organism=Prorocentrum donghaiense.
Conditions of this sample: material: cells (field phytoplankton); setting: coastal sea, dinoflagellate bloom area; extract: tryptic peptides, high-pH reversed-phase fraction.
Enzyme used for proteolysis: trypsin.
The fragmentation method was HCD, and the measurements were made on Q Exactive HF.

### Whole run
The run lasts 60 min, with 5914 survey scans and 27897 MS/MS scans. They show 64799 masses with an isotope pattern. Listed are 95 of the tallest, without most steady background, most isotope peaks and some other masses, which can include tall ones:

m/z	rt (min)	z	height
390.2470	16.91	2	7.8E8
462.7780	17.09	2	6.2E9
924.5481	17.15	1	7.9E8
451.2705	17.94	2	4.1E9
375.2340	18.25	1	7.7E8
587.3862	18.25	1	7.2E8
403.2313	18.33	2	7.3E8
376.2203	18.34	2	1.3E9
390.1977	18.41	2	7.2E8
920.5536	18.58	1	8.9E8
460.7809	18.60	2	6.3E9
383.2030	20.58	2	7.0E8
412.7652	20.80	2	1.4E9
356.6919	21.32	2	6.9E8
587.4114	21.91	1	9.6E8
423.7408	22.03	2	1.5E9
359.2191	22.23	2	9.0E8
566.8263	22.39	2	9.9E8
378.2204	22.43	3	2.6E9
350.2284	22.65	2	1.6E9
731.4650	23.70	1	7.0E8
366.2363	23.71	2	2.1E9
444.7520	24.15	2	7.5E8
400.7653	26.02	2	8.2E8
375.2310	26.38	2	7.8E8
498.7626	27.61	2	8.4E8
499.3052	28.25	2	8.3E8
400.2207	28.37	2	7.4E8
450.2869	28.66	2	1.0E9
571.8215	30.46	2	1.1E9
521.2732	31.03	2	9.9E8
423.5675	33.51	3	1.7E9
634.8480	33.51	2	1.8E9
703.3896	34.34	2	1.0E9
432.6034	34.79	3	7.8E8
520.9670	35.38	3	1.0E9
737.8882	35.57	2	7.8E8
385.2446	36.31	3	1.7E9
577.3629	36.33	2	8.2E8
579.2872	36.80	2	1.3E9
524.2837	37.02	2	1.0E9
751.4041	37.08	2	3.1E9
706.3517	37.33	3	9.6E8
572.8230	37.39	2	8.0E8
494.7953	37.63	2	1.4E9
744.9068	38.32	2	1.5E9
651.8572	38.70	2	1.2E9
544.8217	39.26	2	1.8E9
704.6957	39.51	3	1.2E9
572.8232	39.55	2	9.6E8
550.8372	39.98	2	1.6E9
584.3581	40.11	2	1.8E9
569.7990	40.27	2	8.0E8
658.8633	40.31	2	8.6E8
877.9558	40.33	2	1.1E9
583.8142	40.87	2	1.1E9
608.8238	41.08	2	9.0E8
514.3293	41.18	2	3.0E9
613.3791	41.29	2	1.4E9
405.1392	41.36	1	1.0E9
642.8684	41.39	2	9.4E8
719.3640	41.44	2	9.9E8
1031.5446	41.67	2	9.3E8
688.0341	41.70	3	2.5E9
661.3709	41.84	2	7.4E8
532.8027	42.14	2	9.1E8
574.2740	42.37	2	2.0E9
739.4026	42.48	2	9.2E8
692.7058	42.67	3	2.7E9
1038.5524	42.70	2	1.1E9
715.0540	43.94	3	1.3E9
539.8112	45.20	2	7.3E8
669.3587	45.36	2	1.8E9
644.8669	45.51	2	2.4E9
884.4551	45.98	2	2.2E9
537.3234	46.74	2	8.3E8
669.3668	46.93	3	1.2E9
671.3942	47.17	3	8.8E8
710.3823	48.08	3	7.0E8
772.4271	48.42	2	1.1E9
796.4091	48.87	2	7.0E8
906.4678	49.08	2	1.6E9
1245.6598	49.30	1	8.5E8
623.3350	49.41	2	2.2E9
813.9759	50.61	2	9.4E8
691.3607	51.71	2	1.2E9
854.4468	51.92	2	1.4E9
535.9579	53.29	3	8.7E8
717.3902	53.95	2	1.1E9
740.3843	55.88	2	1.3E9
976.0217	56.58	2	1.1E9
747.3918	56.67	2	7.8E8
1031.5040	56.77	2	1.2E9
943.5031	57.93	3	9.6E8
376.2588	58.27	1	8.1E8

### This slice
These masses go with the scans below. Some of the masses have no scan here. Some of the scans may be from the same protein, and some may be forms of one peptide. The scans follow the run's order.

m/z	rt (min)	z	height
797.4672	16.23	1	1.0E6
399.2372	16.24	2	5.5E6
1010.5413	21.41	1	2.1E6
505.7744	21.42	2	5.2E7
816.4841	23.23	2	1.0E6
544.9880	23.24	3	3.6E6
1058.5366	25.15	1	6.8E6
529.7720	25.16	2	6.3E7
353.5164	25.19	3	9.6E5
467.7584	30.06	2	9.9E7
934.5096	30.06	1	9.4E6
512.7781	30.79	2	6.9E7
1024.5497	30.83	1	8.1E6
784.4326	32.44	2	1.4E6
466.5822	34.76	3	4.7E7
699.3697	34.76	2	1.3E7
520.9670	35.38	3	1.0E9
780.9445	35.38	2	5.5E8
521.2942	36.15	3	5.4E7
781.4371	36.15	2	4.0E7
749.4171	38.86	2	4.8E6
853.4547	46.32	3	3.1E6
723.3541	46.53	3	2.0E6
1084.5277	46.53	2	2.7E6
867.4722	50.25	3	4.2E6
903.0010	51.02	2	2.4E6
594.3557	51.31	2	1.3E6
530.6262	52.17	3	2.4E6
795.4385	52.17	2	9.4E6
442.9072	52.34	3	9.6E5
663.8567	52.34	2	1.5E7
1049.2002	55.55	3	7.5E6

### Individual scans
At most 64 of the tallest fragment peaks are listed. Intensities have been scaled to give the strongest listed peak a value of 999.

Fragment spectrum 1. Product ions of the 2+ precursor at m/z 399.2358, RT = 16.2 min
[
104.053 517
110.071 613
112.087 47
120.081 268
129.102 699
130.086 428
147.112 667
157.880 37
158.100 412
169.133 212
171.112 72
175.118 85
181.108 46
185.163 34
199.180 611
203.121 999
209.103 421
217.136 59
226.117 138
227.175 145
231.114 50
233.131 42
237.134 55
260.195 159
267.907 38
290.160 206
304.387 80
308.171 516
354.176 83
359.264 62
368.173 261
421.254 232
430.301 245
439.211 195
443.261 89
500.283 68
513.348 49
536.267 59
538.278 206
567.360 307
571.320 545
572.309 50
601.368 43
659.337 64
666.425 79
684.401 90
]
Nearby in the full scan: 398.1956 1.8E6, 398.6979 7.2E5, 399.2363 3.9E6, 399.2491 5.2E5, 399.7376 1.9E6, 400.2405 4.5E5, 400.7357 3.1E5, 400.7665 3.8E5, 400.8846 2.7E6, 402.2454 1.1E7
Peak annotations:
147.11 → y1
260.20 → y2
359.26 → y3
430.30 → y4
567.36 → y5
666.43 → y6
231.11 → b2
368.17 → b3
439.21 → b4
538.28 → b5
129.10 → y1-H2O
130.09 → y1-NH3
203.12 → a2
171.11 → int. AV
181.11 → int. HA-CO
209.10 → int. HA
237.13 → int. VH
308.17 → int. VHA
421.25 → int. HAVI
104.05 → imm. M
110.07 → imm. H
Proposed sequence: MVHAVIK [fairly confident, 90%]
Protein: K Homology domain-containing protein (PCOR1329_LOCUS53455, A0ABN9V0U2, Prorocentrum cordatum)

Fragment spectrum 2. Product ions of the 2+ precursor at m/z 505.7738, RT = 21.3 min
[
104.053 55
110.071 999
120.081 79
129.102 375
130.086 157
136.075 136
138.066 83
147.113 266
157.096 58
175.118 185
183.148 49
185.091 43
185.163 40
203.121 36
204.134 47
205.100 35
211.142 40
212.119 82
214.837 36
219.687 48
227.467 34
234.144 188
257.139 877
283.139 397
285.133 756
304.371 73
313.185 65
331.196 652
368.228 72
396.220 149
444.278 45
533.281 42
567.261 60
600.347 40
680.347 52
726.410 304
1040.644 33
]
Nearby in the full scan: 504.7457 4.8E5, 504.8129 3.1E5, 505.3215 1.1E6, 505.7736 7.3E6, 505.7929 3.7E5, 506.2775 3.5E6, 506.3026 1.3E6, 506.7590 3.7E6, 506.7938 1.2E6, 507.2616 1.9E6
Peak annotations:
147.11 → y1
234.14 → y2
331.20 → y3
444.28 → y4
726.41 → y7
285.13 → b2
567.26 → b5
680.35 → b6
129.10 → y1-H2O
130.09 → y1-NH3
313.19 → y3-H2O
257.14 → a2
157.10 → int. PS-CO
183.15 → int. LP-CO
185.09 → int. PS
211.14 → int. LP
283.14 → int. PNA
396.22 → int. PNAL
110.07 → imm. H
120.08 → imm. F
Proposed sequence: HFPNALPSK [confident, 99%]
Protein: Limiting CO2-inducible protein B/C beta carbonyic anhydrase domain-containing protein (PCOR1329_LOCUS24198, A0ABN9S248, Prorocentrum cordatum)

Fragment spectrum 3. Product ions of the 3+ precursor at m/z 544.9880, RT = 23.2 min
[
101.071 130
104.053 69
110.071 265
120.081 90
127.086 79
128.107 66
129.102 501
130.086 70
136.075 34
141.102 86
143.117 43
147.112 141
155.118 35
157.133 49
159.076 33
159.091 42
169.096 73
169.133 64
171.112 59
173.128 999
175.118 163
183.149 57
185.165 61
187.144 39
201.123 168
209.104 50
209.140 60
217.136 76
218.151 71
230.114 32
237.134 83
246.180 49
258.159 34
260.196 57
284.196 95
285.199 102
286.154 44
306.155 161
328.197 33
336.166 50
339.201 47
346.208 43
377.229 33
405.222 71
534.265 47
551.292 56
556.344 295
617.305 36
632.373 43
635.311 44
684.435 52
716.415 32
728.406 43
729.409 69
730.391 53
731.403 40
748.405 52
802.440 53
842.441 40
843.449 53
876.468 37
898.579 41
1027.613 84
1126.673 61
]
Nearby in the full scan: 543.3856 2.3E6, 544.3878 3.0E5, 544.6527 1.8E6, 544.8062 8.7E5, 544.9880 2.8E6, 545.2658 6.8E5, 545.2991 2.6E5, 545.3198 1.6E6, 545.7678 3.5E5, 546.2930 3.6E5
Peak annotations:
147.11 → y1
218.15 → y2
346.21 → y3
556.34 → y5
684.44 → y6
898.58 → y8
1027.61 → y9
1126.67 → y10
632.37 → y11++
716.42 → y13++
201.12 → b2
129.10 → y1-H2O
130.09 → y1-NH3
328.20 → y3-H2O
173.13 → a2
141.10 → int. PA-CO
169.10 → int. PA
209.10 → int. AH
209.14 → int. HV-CO
237.13 → int. HV
306.16 → int. PAH
339.20 → int. PLQ
405.22 → int. VPAH
534.27 → int. PAHVE
635.31 → int. PAHVET
101.07 → imm. Q
110.07 → imm. H
Proposed sequence: TVPAHVETLKPLQAK isolated at M+1 [confident, 99%]
Protein: EF-hand domain-containing protein (PCOR1329_LOCUS46359, A0ABN9U967, Prorocentrum cordatum)

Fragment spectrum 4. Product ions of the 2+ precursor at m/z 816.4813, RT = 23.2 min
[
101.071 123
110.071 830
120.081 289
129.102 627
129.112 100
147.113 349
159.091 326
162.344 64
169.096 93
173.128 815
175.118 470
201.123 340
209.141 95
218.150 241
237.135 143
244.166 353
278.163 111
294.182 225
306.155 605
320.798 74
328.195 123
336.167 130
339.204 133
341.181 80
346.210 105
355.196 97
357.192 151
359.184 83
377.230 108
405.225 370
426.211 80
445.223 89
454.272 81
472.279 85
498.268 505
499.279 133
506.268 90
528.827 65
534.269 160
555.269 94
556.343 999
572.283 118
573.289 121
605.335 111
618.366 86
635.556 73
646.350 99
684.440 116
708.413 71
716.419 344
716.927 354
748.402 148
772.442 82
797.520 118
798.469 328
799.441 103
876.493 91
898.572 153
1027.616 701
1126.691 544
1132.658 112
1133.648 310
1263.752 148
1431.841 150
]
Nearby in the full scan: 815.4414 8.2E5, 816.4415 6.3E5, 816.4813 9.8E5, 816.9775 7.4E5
Peak annotations:
147.11 → y1
218.15 → y2
346.21 → y3
556.34 → y5
684.44 → y6
797.52 → y7
898.57 → y8
1027.62 → y9
1126.69 → y10
1263.75 → y11
1431.84 → y13
716.42 → y13++
201.12 → b2
506.27 → b5
605.34 → b6
129.10 → y1-H2O
328.20 → y3-H2O
173.13 → a2
169.10 → int. PA
209.14 → int. HV-CO
237.14 → int. HV
306.16 → int. PAH
339.20 → int. PLQ
405.23 → int. VPAH
472.28 → int. ETLK
534.27 → int. PAHVE
101.07 → imm. Q
110.07 → imm. H
Proposed sequence: TVPAHVETLKPLQAK [fairly confident, 90%]
Protein: EF-hand domain-containing protein (PCOR1329_LOCUS46359, A0ABN9U967, Prorocentrum cordatum)

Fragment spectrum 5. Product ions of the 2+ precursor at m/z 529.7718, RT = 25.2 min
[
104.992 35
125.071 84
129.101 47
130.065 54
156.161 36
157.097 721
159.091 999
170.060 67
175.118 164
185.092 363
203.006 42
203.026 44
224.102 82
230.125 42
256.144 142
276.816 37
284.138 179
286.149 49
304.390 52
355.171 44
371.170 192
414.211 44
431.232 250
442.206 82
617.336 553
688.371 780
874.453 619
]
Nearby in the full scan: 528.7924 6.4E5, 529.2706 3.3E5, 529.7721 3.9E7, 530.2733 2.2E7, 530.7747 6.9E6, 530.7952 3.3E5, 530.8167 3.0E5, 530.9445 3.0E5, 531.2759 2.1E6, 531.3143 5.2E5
Peak annotations:
175.12 → y1
431.23 → y4
617.34 → y6
688.37 → y7
874.45 → y8
185.09 → b2
371.17 → b3
442.21 → b4
286.15 → y2-NH3
414.21 → y4-NH3
157.10 → a2
256.14 → int. PW-CO
284.14 → int. PW
159.09 → imm. W
Proposed sequence: SPWASVGAQR [fairly confident, 90%]
Protein: Limiting CO2-inducible protein B/C beta carbonyic anhydrase domain-containing protein (PCOR1329_LOCUS24198, A0ABN9S248, Prorocentrum cordatum)

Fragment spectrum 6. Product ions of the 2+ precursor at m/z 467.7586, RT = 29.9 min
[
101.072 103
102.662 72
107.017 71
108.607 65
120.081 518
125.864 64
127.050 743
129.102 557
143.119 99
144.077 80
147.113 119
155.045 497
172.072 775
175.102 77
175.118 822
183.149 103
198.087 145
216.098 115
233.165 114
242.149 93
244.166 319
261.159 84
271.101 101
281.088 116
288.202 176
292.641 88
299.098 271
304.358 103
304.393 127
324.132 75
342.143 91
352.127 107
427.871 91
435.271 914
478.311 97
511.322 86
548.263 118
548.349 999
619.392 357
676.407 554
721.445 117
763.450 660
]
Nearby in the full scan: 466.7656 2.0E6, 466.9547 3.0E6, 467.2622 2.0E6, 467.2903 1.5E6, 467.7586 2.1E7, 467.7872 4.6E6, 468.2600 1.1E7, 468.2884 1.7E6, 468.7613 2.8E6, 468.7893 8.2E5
Peak annotations:
175.12 → y1
288.20 → y2
435.27 → y3
548.35 → y4
619.39 → y5
676.41 → y6
763.45 → y7
172.07 → b2
155.05 → b2-NH3
299.10 → b4-NH3
144.08 → a2
198.09 → int. SGA-H2O
216.10 → int. SGA
233.17 → int. IF-CO
242.15 → int. GAI
261.16 → int. IF
120.08 → imm. F
Proposed sequence: GNSGAIFLR [confident, 99%]
Protein: EF-hand domain-containing protein (PCOR1329_LOCUS46359, A0ABN9U967, Prorocentrum cordatum)

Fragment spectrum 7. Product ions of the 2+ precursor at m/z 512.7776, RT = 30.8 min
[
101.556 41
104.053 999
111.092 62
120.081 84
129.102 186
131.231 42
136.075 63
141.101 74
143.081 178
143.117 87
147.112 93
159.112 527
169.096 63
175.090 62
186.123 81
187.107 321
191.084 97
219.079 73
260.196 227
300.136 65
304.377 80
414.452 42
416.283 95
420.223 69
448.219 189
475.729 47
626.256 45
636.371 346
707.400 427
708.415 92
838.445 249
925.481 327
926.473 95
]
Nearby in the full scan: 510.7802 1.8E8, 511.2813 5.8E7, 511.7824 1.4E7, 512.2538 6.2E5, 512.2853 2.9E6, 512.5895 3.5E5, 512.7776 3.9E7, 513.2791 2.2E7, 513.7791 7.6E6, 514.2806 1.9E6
Peak annotations:
147.11 → y1
260.20 → y2
416.28 → y4
636.37 → y6
707.40 → y7
838.45 → y8
925.48 → y9
187.11 → b2
129.10 → y1-H2O
169.10 → b2-H2O
300.14 → b3-H2O
159.11 → a2
191.08 → int. SM-CO
219.08 → int. SM
104.05 → imm. M
136.08 → imm. Y
Proposed sequence: VSMAGYGVIK [confident, 99%]
Protein: Uncharacterized protein (PCOR1329_LOCUS80539, A0ABN9Y161, Prorocentrum cordatum)

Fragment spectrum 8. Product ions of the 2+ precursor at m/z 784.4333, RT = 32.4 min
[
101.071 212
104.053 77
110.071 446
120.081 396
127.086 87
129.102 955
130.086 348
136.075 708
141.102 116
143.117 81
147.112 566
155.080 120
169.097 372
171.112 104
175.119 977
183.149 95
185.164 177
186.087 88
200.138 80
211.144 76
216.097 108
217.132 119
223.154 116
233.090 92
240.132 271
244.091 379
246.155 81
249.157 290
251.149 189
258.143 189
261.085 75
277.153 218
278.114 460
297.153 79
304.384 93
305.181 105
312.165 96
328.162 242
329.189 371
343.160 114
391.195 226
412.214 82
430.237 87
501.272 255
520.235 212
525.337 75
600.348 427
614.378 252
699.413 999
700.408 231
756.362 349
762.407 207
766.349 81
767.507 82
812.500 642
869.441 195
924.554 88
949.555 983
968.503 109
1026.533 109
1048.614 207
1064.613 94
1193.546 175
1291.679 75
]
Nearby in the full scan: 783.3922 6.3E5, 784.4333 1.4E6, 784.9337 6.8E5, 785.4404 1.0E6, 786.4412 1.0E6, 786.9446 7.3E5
Peak annotations:
175.12 → y1
329.19 → y3
430.24 → y4
501.27 → y5
600.35 → y6
699.41 → y7
812.50 → y8
949.56 → y9
1048.61 → y10
1291.68 → y12
277.15 → b2
391.20 → b3
520.24 → b4
756.36 → b6
869.44 → b7
968.50 → b8
312.17 → y3-NH3
249.16 → a2
127.09 → int. PG-CO
143.12 → int. VA-CO
155.08 → int. PG
171.11 → int. VA
216.10 → int. NE-CO
223.15 → int. HI-CO
244.09 → int. NE
251.15 → int. HI
278.11 → int. YN
343.16 → int. NEV
110.07 → imm. H
136.08 → imm. Y
Proposed sequence: LYNEVHIVVATPGR [confident, 99%]
Protein: Helicase ATP-binding domain-containing protein (PCOR1329_LOCUS14244, A0ABN9QR87, Prorocentrum cordatum)

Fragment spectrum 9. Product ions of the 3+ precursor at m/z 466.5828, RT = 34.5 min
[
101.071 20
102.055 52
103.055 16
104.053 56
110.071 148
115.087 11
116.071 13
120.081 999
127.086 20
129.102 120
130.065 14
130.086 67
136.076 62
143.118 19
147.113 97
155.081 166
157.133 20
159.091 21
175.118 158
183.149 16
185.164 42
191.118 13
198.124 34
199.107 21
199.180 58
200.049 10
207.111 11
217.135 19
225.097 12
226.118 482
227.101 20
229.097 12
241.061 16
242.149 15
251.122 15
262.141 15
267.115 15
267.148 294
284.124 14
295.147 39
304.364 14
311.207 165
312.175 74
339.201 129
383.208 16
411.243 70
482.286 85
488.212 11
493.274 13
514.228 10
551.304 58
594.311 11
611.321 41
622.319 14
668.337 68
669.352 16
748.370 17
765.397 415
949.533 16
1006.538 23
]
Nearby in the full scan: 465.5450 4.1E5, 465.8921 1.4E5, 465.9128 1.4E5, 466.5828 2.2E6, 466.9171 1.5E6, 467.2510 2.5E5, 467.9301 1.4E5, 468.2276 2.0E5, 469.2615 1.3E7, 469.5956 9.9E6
Peak annotations:
175.12 → y1
312.18 → y2
411.24 → y3
482.29 → y4
611.32 → y5
668.34 → y6
765.40 → y7
383.21 → y7++
949.53 → y9
1006.54 → y10
295.15 → b2
594.31 → y5-NH3
748.37 → y7-NH3
267.15 → a2
127.09 → int. PG-CO
155.08 → int. PG
226.12 → int. PGA
242.15 → int. GAL
284.12 → int. PGE
339.20 → int. PGAL
493.27 → int. PGALPG
102.06 → imm. E
110.07 → imm. H
120.08 → imm. F
Proposed sequence: FFPGALPGEAVHR [confident, 99%]
Protein: Limiting CO2-inducible protein B/C beta carbonyic anhydrase domain-containing protein (PCOR1329_LOCUS24198, A0ABN9S248, Prorocentrum cordatum)

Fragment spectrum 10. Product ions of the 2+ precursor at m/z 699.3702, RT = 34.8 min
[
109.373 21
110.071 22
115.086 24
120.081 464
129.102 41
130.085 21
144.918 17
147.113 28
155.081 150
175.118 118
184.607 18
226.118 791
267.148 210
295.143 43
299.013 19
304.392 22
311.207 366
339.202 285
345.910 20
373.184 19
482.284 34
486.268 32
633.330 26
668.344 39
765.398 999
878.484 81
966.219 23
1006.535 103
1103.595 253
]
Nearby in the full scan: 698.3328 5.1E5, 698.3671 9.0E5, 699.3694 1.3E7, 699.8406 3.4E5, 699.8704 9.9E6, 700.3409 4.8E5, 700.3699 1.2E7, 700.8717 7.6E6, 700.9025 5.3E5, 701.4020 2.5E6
The same neutral mass as scan 9, at another charge and at about the same time. Shared peaks include that scan's b2, y1, y4, y6, y7 and y10.
Peak annotations:
175.12 → y1
482.28 → y4
668.34 → y6
765.40 → y7
878.48 → y8
1006.54 → y10
1103.60 → y11
295.14 → b2
633.33 → b6
267.15 → a2
155.08 → int. PG
226.12 → int. PGA
339.20 → int. PGAL
373.18 → int. FPGA
110.07 → imm. H
120.08 → imm. F
Proposed sequence: FFPGALPGEAVHR [confident, 99%]
Protein: Limiting CO2-inducible protein B/C beta carbonyic anhydrase domain-containing protein (PCOR1329_LOCUS24198, A0ABN9S248, Prorocentrum cordatum)

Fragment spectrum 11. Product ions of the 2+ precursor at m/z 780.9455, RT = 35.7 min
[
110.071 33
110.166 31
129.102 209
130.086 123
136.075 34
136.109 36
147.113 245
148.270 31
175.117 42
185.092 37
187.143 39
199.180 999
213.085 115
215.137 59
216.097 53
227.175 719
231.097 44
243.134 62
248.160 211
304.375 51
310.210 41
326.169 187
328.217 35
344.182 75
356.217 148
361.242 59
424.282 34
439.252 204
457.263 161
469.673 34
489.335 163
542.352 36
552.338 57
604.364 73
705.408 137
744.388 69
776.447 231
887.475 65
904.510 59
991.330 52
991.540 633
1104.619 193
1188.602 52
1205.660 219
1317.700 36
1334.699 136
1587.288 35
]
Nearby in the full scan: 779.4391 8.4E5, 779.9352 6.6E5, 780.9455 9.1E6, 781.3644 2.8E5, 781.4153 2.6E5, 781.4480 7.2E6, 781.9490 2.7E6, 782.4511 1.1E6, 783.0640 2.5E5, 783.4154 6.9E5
Peak annotations:
147.11 → y1
248.16 → y2
361.24 → y3
489.34 → y4
604.36 → y5
705.41 → y6
776.45 → y7
904.51 → y8
991.54 → y9
1104.62 → y10
1205.66 → y11
1334.70 → y12
227.18 → b2
356.22 → b3
457.26 → b4
129.10 → y1-H2O
130.09 → y1-NH3
887.48 → y8-NH3
1317.70 → y12-NH3
439.25 → b4-H2O
552.34 → b5-H2O
199.18 → a2
328.22 → a3
187.14 → int. TL-CO
213.09 → int. ET-H2O
215.14 → int. TL
216.10 → int. SQ
231.10 → int. ET
243.13 → int. LE
326.17 → int. LET-H2O
344.18 → int. LET
Proposed sequence: LLETLSQATDKLTK [confident, 99%]
Protein: Glutamine amidotransferase type-2 domain-containing protein (PCOR1329_LOCUS48007, A0ABN9UEZ1, Prorocentrum cordatum)

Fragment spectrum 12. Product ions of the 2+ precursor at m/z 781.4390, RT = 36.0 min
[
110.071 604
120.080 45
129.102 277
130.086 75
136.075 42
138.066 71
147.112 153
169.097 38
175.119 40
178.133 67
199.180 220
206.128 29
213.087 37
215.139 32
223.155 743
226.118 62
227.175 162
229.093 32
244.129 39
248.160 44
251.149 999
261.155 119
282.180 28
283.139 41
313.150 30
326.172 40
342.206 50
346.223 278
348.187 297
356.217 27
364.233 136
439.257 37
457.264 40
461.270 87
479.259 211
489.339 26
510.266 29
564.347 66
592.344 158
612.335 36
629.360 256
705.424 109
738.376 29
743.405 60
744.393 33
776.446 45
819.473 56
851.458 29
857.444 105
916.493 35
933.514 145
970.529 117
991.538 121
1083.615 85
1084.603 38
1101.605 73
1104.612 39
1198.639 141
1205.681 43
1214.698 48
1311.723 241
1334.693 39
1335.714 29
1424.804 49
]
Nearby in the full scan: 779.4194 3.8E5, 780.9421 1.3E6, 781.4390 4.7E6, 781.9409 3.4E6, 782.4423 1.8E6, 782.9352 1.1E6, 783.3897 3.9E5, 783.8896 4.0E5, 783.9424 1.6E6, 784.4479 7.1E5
Peak annotations:
147.11 → y1
248.16 → y2
489.34 → y4
776.45 → y7
991.54 → y9
1104.61 → y10
1205.68 → y11
227.18 → b2
356.22 → b3
457.26 → b4
129.10 → y1-H2O
130.09 → y1-NH3
439.26 → b4-H2O
199.18 → a2
Proposed sequence: LLETLSQATDKLTK isolated at M+1 [fairly confident, 90%]
Protein: Glutamine amidotransferase type-2 domain-containing protein (PCOR1329_LOCUS48007, A0ABN9UEZ1, Prorocentrum cordatum)

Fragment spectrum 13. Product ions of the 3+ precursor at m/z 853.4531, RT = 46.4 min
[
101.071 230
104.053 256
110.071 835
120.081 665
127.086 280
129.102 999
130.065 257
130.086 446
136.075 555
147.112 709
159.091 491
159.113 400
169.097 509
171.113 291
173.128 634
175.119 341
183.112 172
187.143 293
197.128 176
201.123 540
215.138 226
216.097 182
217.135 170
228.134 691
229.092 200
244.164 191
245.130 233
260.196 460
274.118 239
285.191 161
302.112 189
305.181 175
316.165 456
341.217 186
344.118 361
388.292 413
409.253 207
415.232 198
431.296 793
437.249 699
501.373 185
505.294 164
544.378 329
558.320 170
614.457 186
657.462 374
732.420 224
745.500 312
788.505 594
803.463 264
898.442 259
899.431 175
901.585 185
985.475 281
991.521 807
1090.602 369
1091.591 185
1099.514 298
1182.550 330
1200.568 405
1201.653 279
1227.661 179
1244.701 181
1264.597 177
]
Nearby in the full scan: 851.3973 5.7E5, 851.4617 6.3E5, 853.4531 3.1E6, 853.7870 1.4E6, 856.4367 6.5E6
Peak annotations: no assignments
Proposed sequence: unknown

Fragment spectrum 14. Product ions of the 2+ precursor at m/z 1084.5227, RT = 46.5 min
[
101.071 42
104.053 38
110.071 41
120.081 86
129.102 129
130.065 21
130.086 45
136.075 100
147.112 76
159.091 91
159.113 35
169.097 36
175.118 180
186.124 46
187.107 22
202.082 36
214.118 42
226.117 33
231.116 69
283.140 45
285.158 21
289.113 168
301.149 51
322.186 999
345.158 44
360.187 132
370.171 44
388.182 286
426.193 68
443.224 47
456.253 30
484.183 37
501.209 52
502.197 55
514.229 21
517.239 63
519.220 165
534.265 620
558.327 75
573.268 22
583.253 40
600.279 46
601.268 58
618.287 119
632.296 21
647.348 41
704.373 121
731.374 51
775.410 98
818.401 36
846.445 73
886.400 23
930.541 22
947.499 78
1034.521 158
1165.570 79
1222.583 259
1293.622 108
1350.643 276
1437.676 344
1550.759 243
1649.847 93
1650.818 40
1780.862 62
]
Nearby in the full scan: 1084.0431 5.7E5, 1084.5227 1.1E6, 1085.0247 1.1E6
Peak annotations:
175.12 → y1
322.19 → y2
534.27 → y4
647.35 → y5
704.37 → y6
775.41 → y7
846.45 → y8
947.50 → y9
1034.52 → y10
1165.57 → y11
1222.58 → y12
1293.62 → y13
1350.64 → y14
1437.68 → y15
1550.76 → y16
1780.86 → y18
289.11 → b3
388.18 → b4
519.22 → b5
618.29 → b6
731.37 → b7
818.40 → b8
517.24 → y4-NH3
370.17 → b4-H2O
501.21 → b5-H2O
502.20 → b5-NH3
600.28 → b6-H2O
601.27 → b6-NH3
360.19 → a4
186.12 → int. NV-CO
202.08 → int. SN
214.12 → int. NV
231.12 → int. VM
283.14 → int. SNV-H2O
301.15 → int. SNV
345.16 → int. NVM
104.05 → imm. M
120.08 → imm. F
Proposed sequence: SSNVMVLSGAGMSTAAGIPDFR [confident, 99%]
Protein: Deacetylase sirtuin-type domain-containing protein (PCOR1329_LOCUS85750, A0ABN9YGX2, Prorocentrum cordatum)

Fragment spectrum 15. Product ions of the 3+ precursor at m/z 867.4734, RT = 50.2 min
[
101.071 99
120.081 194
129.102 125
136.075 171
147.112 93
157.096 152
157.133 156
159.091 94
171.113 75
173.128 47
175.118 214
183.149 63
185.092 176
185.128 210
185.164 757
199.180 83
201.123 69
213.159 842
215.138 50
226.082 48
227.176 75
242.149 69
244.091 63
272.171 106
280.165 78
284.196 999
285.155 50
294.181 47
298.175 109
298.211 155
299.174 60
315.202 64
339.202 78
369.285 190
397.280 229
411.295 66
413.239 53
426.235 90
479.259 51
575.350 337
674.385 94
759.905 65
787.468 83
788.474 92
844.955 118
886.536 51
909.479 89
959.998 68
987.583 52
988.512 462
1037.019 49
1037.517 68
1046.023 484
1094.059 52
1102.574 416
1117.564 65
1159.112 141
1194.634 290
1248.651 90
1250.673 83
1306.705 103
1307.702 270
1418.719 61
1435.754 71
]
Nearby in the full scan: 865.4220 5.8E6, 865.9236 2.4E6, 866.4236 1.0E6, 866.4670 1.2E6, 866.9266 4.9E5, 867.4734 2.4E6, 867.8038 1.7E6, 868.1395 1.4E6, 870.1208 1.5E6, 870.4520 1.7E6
Peak annotations:
175.12 → y1
575.35 → y5
1248.65 → y11
759.91 → y13++
844.96 → y15++
909.48 → y16++
960.00 → y17++
988.51 → y18++
1046.02 → y19++
1102.57 → y20++
1159.11 → y21++
1194.63 → y22++
213.16 → b2
284.20 → b3
397.28 → b4
1037.02 → y19-H2O++
1037.52 → y19-NH3++
1094.06 → y20-NH3++
185.16 → a2
369.29 → a4
157.13 → int. AL-CO
171.11 → int. VA
173.13 → int. LS-CO
185.13 → int. AL
199.18 → int. LL-CO
201.12 → int. LS
227.18 → int. LL
285.16 → int. AVN
298.21 → int. ALL
413.24 → int. ALLD
136.08 → imm. Y
Proposed sequence: LVALLDGTEAVNRPYNLADLSSLR [confident, 99%]
Protein: AAA+ ATPase domain-containing protein (PCOR1329_LOCUS46337, A0ABN9U934, Prorocentrum cordatum)

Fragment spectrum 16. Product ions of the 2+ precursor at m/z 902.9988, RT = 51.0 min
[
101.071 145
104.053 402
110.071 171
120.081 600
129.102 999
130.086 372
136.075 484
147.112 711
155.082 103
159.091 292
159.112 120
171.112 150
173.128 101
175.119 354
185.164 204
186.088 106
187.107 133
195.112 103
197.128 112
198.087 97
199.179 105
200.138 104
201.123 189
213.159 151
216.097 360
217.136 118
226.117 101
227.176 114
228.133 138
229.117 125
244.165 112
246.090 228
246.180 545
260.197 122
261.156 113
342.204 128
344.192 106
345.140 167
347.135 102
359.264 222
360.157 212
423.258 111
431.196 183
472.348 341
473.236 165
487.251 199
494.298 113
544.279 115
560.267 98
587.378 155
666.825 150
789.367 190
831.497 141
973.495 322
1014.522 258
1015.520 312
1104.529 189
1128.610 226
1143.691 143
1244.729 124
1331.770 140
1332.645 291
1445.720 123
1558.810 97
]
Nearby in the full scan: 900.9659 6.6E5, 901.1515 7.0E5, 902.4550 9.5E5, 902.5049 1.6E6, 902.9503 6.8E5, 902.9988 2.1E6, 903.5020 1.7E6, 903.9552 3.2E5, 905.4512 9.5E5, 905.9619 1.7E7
Peak annotations:
147.11 → y1
246.18 → y2
359.26 → y3
472.35 → y4
587.38 → y5
1104.53 → b11
1332.65 → b13
666.83 → b13++
1445.72 → b14
1558.81 → b15
129.10 → y1-H2O
130.09 → y1-NH3
342.20 → int. IDL
345.14 → int. QES
101.07 → imm. Q
104.05 → imm. M
Proposed sequence: KGQESTGVVAM[Oxidation]IDLLVK isolated at M+1 [fairly confident, 90%]
Protein: Uncharacterized protein (PCOR1329_LOCUS11266, A0ABN9QEU9, Prorocentrum cordatum)

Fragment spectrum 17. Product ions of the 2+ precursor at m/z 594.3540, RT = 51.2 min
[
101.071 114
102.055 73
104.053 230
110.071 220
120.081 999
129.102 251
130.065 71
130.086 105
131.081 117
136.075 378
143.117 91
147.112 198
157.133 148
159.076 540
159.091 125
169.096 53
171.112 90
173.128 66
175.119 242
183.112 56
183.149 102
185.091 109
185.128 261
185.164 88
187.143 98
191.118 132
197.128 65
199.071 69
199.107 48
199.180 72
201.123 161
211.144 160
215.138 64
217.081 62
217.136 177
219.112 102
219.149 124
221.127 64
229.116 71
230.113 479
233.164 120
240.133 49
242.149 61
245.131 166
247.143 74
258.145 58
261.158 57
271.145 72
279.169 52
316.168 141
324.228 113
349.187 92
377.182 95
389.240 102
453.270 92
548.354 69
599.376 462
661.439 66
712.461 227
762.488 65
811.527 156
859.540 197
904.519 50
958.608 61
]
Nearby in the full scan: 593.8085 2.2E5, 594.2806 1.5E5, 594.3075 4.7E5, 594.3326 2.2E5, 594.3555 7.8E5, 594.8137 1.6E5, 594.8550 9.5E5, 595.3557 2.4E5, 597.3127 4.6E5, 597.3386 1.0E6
Peak annotations:
147.11 → y1
389.24 → y3
599.38 → y5
712.46 → y6
811.53 → y7
958.61 → y8
159.08 → b2
230.11 → b3
377.18 → b4
129.10 → y1-H2O
130.09 → y1-NH3
258.15 → y2-H2O
131.08 → a2
349.19 → a4
324.23 → int. IPL
453.27 → int. PLLE
102.06 → imm. E
120.08 → imm. F
Proposed sequence: TGAFVIPLLEK [confident, 99%]
Protein: Helicase ATP-binding domain-containing protein (PCOR1329_LOCUS14244, A0ABN9QR87, Prorocentrum cordatum)

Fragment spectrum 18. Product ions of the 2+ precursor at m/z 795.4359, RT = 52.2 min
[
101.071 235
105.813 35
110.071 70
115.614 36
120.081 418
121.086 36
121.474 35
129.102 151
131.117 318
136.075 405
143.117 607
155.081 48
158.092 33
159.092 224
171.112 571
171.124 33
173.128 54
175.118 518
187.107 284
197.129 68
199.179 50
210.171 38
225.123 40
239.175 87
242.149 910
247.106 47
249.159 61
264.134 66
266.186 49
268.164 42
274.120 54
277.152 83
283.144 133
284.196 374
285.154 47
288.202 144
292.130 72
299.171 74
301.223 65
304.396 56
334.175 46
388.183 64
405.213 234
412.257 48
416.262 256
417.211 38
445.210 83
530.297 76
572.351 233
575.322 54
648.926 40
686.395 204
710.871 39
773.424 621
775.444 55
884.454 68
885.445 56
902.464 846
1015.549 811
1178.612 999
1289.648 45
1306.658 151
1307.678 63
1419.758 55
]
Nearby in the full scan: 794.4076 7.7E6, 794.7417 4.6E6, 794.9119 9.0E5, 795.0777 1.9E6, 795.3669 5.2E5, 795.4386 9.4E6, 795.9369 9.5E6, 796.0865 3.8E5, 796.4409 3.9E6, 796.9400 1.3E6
Peak annotations:
175.12 → y1
288.20 → y2
416.26 → y3
572.35 → y5
686.40 → y6
773.42 → y7
902.46 → y8
1015.55 → y9
1178.61 → y10
1306.66 → y11
1419.76 → y12
171.11 → b2
284.20 → b3
412.26 → b4
575.32 → b5
158.09 → y1-NH3
884.45 → y8-H2O
885.45 → y8-NH3
1289.65 → y11-NH3
266.19 → b3-H2O
143.12 → a2
242.15 → int. LQ
249.16 → int. YL-CO
264.13 → int. QY-CO
277.15 → int. YL
285.15 → int. GVQ
292.13 → int. QY
405.21 → int. LQY
101.07 → imm. Q
136.08 → imm. Y
Proposed sequence: GILQYLESNGVQIR [confident, 99%]
Protein: Uncharacterized protein (PCOR1329_LOCUS40801, A0ABN9TNN8, Prorocentrum cordatum)

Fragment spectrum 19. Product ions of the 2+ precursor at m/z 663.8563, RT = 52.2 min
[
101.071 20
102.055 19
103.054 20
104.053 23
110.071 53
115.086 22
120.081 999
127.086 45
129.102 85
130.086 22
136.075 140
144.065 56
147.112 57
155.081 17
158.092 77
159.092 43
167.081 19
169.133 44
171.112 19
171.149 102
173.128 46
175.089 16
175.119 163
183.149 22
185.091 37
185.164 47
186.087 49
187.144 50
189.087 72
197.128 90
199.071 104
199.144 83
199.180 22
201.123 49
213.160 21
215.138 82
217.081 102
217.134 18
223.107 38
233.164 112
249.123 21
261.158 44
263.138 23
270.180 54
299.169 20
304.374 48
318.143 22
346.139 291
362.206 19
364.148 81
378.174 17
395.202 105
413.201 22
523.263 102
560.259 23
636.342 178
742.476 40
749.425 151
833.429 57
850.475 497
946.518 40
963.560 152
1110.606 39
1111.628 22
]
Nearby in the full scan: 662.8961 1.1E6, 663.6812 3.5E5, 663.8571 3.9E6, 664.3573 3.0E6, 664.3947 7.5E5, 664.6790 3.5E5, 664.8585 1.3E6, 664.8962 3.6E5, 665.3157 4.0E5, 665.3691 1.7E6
Peak annotations:
175.12 → y1
395.20 → y3
523.26 → y4
636.34 → y5
749.43 → y6
850.48 → y7
963.56 → y8
217.08 → b2
364.15 → b3
158.09 → y1-NH3
378.17 → y3-NH3
199.07 → b2-H2O
346.14 → b3-H2O
189.09 → a2
186.09 → int. QG
187.14 → int. IT-CO
197.13 → int. IT-H2O
215.14 → int. IT
233.16 → int. FI-CO
249.12 → int. TF
261.16 → int. FI
299.17 → int. LQG
362.21 → int. TFI
101.07 → imm. Q
120.08 → imm. F
136.08 → imm. Y
Proposed sequence: DTFITLLQGYR [confident, 99%]
Protein: Aldehyde dehydrogenase domain-containing protein (PCOR1329_LOCUS76437, A0ABN9XGA3, Prorocentrum cordatum)

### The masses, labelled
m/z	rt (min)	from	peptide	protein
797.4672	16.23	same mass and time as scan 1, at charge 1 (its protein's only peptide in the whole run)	MVHAVIK	K Homology domain-containing protein (A0ABN9V0U2) (rests on one peptide)
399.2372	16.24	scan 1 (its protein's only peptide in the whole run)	MVHAVIK	K Homology domain-containing protein (A0ABN9V0U2) (rests on one peptide)
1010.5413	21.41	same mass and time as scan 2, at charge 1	HFPNALPSK	Limiting CO2-inducible protein B/C beta carbonyic anhydrase domain-containing protein (A0ABN9S248)
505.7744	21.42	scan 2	HFPNALPSK	Limiting CO2-inducible protein B/C beta carbonyic anhydrase domain-containing protein (A0ABN9S248)
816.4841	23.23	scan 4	TVPAHVETLKPLQAK	EF-hand domain-containing protein (A0ABN9U967)
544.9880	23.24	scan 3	TVPAHVETLKPLQAK isolated at M+1	EF-hand domain-containing protein (A0ABN9U967)
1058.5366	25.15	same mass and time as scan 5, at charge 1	SPWASVGAQR	Limiting CO2-inducible protein B/C beta carbonyic anhydrase domain-containing protein (A0ABN9S248)
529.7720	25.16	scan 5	SPWASVGAQR	Limiting CO2-inducible protein B/C beta carbonyic anhydrase domain-containing protein (A0ABN9S248)
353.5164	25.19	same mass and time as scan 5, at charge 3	SPWASVGAQR	Limiting CO2-inducible protein B/C beta carbonyic anhydrase domain-containing protein (A0ABN9S248)
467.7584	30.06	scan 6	GNSGAIFLR	EF-hand domain-containing protein (A0ABN9U967)
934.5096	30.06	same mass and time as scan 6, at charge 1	GNSGAIFLR	EF-hand domain-containing protein (A0ABN9U967)
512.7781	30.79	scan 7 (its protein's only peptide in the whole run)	VSMAGYGVIK	Uncharacterized protein (A0ABN9Y161) (rests on one peptide)
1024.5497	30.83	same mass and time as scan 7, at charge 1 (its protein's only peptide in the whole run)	VSMAGYGVIK	Uncharacterized protein (A0ABN9Y161) (rests on one peptide)
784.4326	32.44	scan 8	LYNEVHIVVATPGR	Helicase ATP-binding domain-containing protein (A0ABN9QR87)
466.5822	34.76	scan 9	FFPGALPGEAVHR	Limiting CO2-inducible protein B/C beta carbonyic anhydrase domain-containing protein (A0ABN9S248)
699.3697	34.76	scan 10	FFPGALPGEAVHR	Limiting CO2-inducible protein B/C beta carbonyic anhydrase domain-containing protein (A0ABN9S248)
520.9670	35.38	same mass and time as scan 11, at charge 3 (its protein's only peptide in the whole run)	LLETLSQATDKLTK	Glutamine amidotransferase type-2 domain-containing protein (A0ABN9UEZ1) (rests on one peptide)
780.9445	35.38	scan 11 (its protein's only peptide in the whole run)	LLETLSQATDKLTK	Glutamine amidotransferase type-2 domain-containing protein (A0ABN9UEZ1) (rests on one peptide)
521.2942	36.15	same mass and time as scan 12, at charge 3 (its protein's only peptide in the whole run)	LLETLSQATDKLTK isolated at M+1	Glutamine amidotransferase type-2 domain-containing protein (A0ABN9UEZ1) (rests on one peptide)
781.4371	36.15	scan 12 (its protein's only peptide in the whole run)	LLETLSQATDKLTK isolated at M+1	Glutamine amidotransferase type-2 domain-containing protein (A0ABN9UEZ1) (rests on one peptide)
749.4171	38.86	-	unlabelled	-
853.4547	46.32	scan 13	unlabelled	-
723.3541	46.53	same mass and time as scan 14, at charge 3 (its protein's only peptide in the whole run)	SSNVMVLSGAGMSTAAGIPDFR	Deacetylase sirtuin-type domain-containing protein (A0ABN9YGX2) (rests on one peptide)
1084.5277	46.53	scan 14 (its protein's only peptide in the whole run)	SSNVMVLSGAGMSTAAGIPDFR	Deacetylase sirtuin-type domain-containing protein (A0ABN9YGX2) (rests on one peptide)
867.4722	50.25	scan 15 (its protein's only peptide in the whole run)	LVALLDGTEAVNRPYNLADLSSLR	AAA+ ATPase domain-containing protein (A0ABN9U934) (rests on one peptide)
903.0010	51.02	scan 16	KGQESTGVVAM[Oxidation]IDLLVK isolated at M+1	Uncharacterized protein (A0ABN9QEU9)
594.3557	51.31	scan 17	TGAFVIPLLEK	Helicase ATP-binding domain-containing protein (A0ABN9QR87)
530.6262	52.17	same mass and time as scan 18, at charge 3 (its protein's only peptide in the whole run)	GILQYLESNGVQIR	Uncharacterized protein (A0ABN9TNN8) (rests on one peptide)
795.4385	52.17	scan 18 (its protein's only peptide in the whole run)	GILQYLESNGVQIR	Uncharacterized protein (A0ABN9TNN8) (rests on one peptide)
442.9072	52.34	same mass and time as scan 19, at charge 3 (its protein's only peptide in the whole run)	DTFITLLQGYR	Aldehyde dehydrogenase domain-containing protein (A0ABN9XGA3) (rests on one peptide)
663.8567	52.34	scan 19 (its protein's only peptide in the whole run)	DTFITLLQGYR	Aldehyde dehydrogenase domain-containing protein (A0ABN9XGA3) (rests on one peptide)
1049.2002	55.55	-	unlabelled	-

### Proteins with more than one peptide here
- Scans 2, 5, 9 and 10: 3 peptides of Limiting CO2-inducible protein B/C beta carbonyic anhydrase domain-containing protein (PCOR1329_LOCUS24198, A0ABN9S248, Prorocentrum cordatum). These scans cover residues 49-57, 297-306 and 329-341 of its 567 residues.
- Scans 3, 4 and 6: 2 peptides of EF-hand domain-containing protein (PCOR1329_LOCUS46359, A0ABN9U967, Prorocentrum cordatum). These scans cover residues 141-155 and 365-373 of its 531 residues.
- Scans 8 and 17: 2 peptides of Helicase ATP-binding domain-containing protein (PCOR1329_LOCUS14244, A0ABN9QR87, Prorocentrum cordatum). These scans cover residues 39-49 and 103-116 of its 200 residues.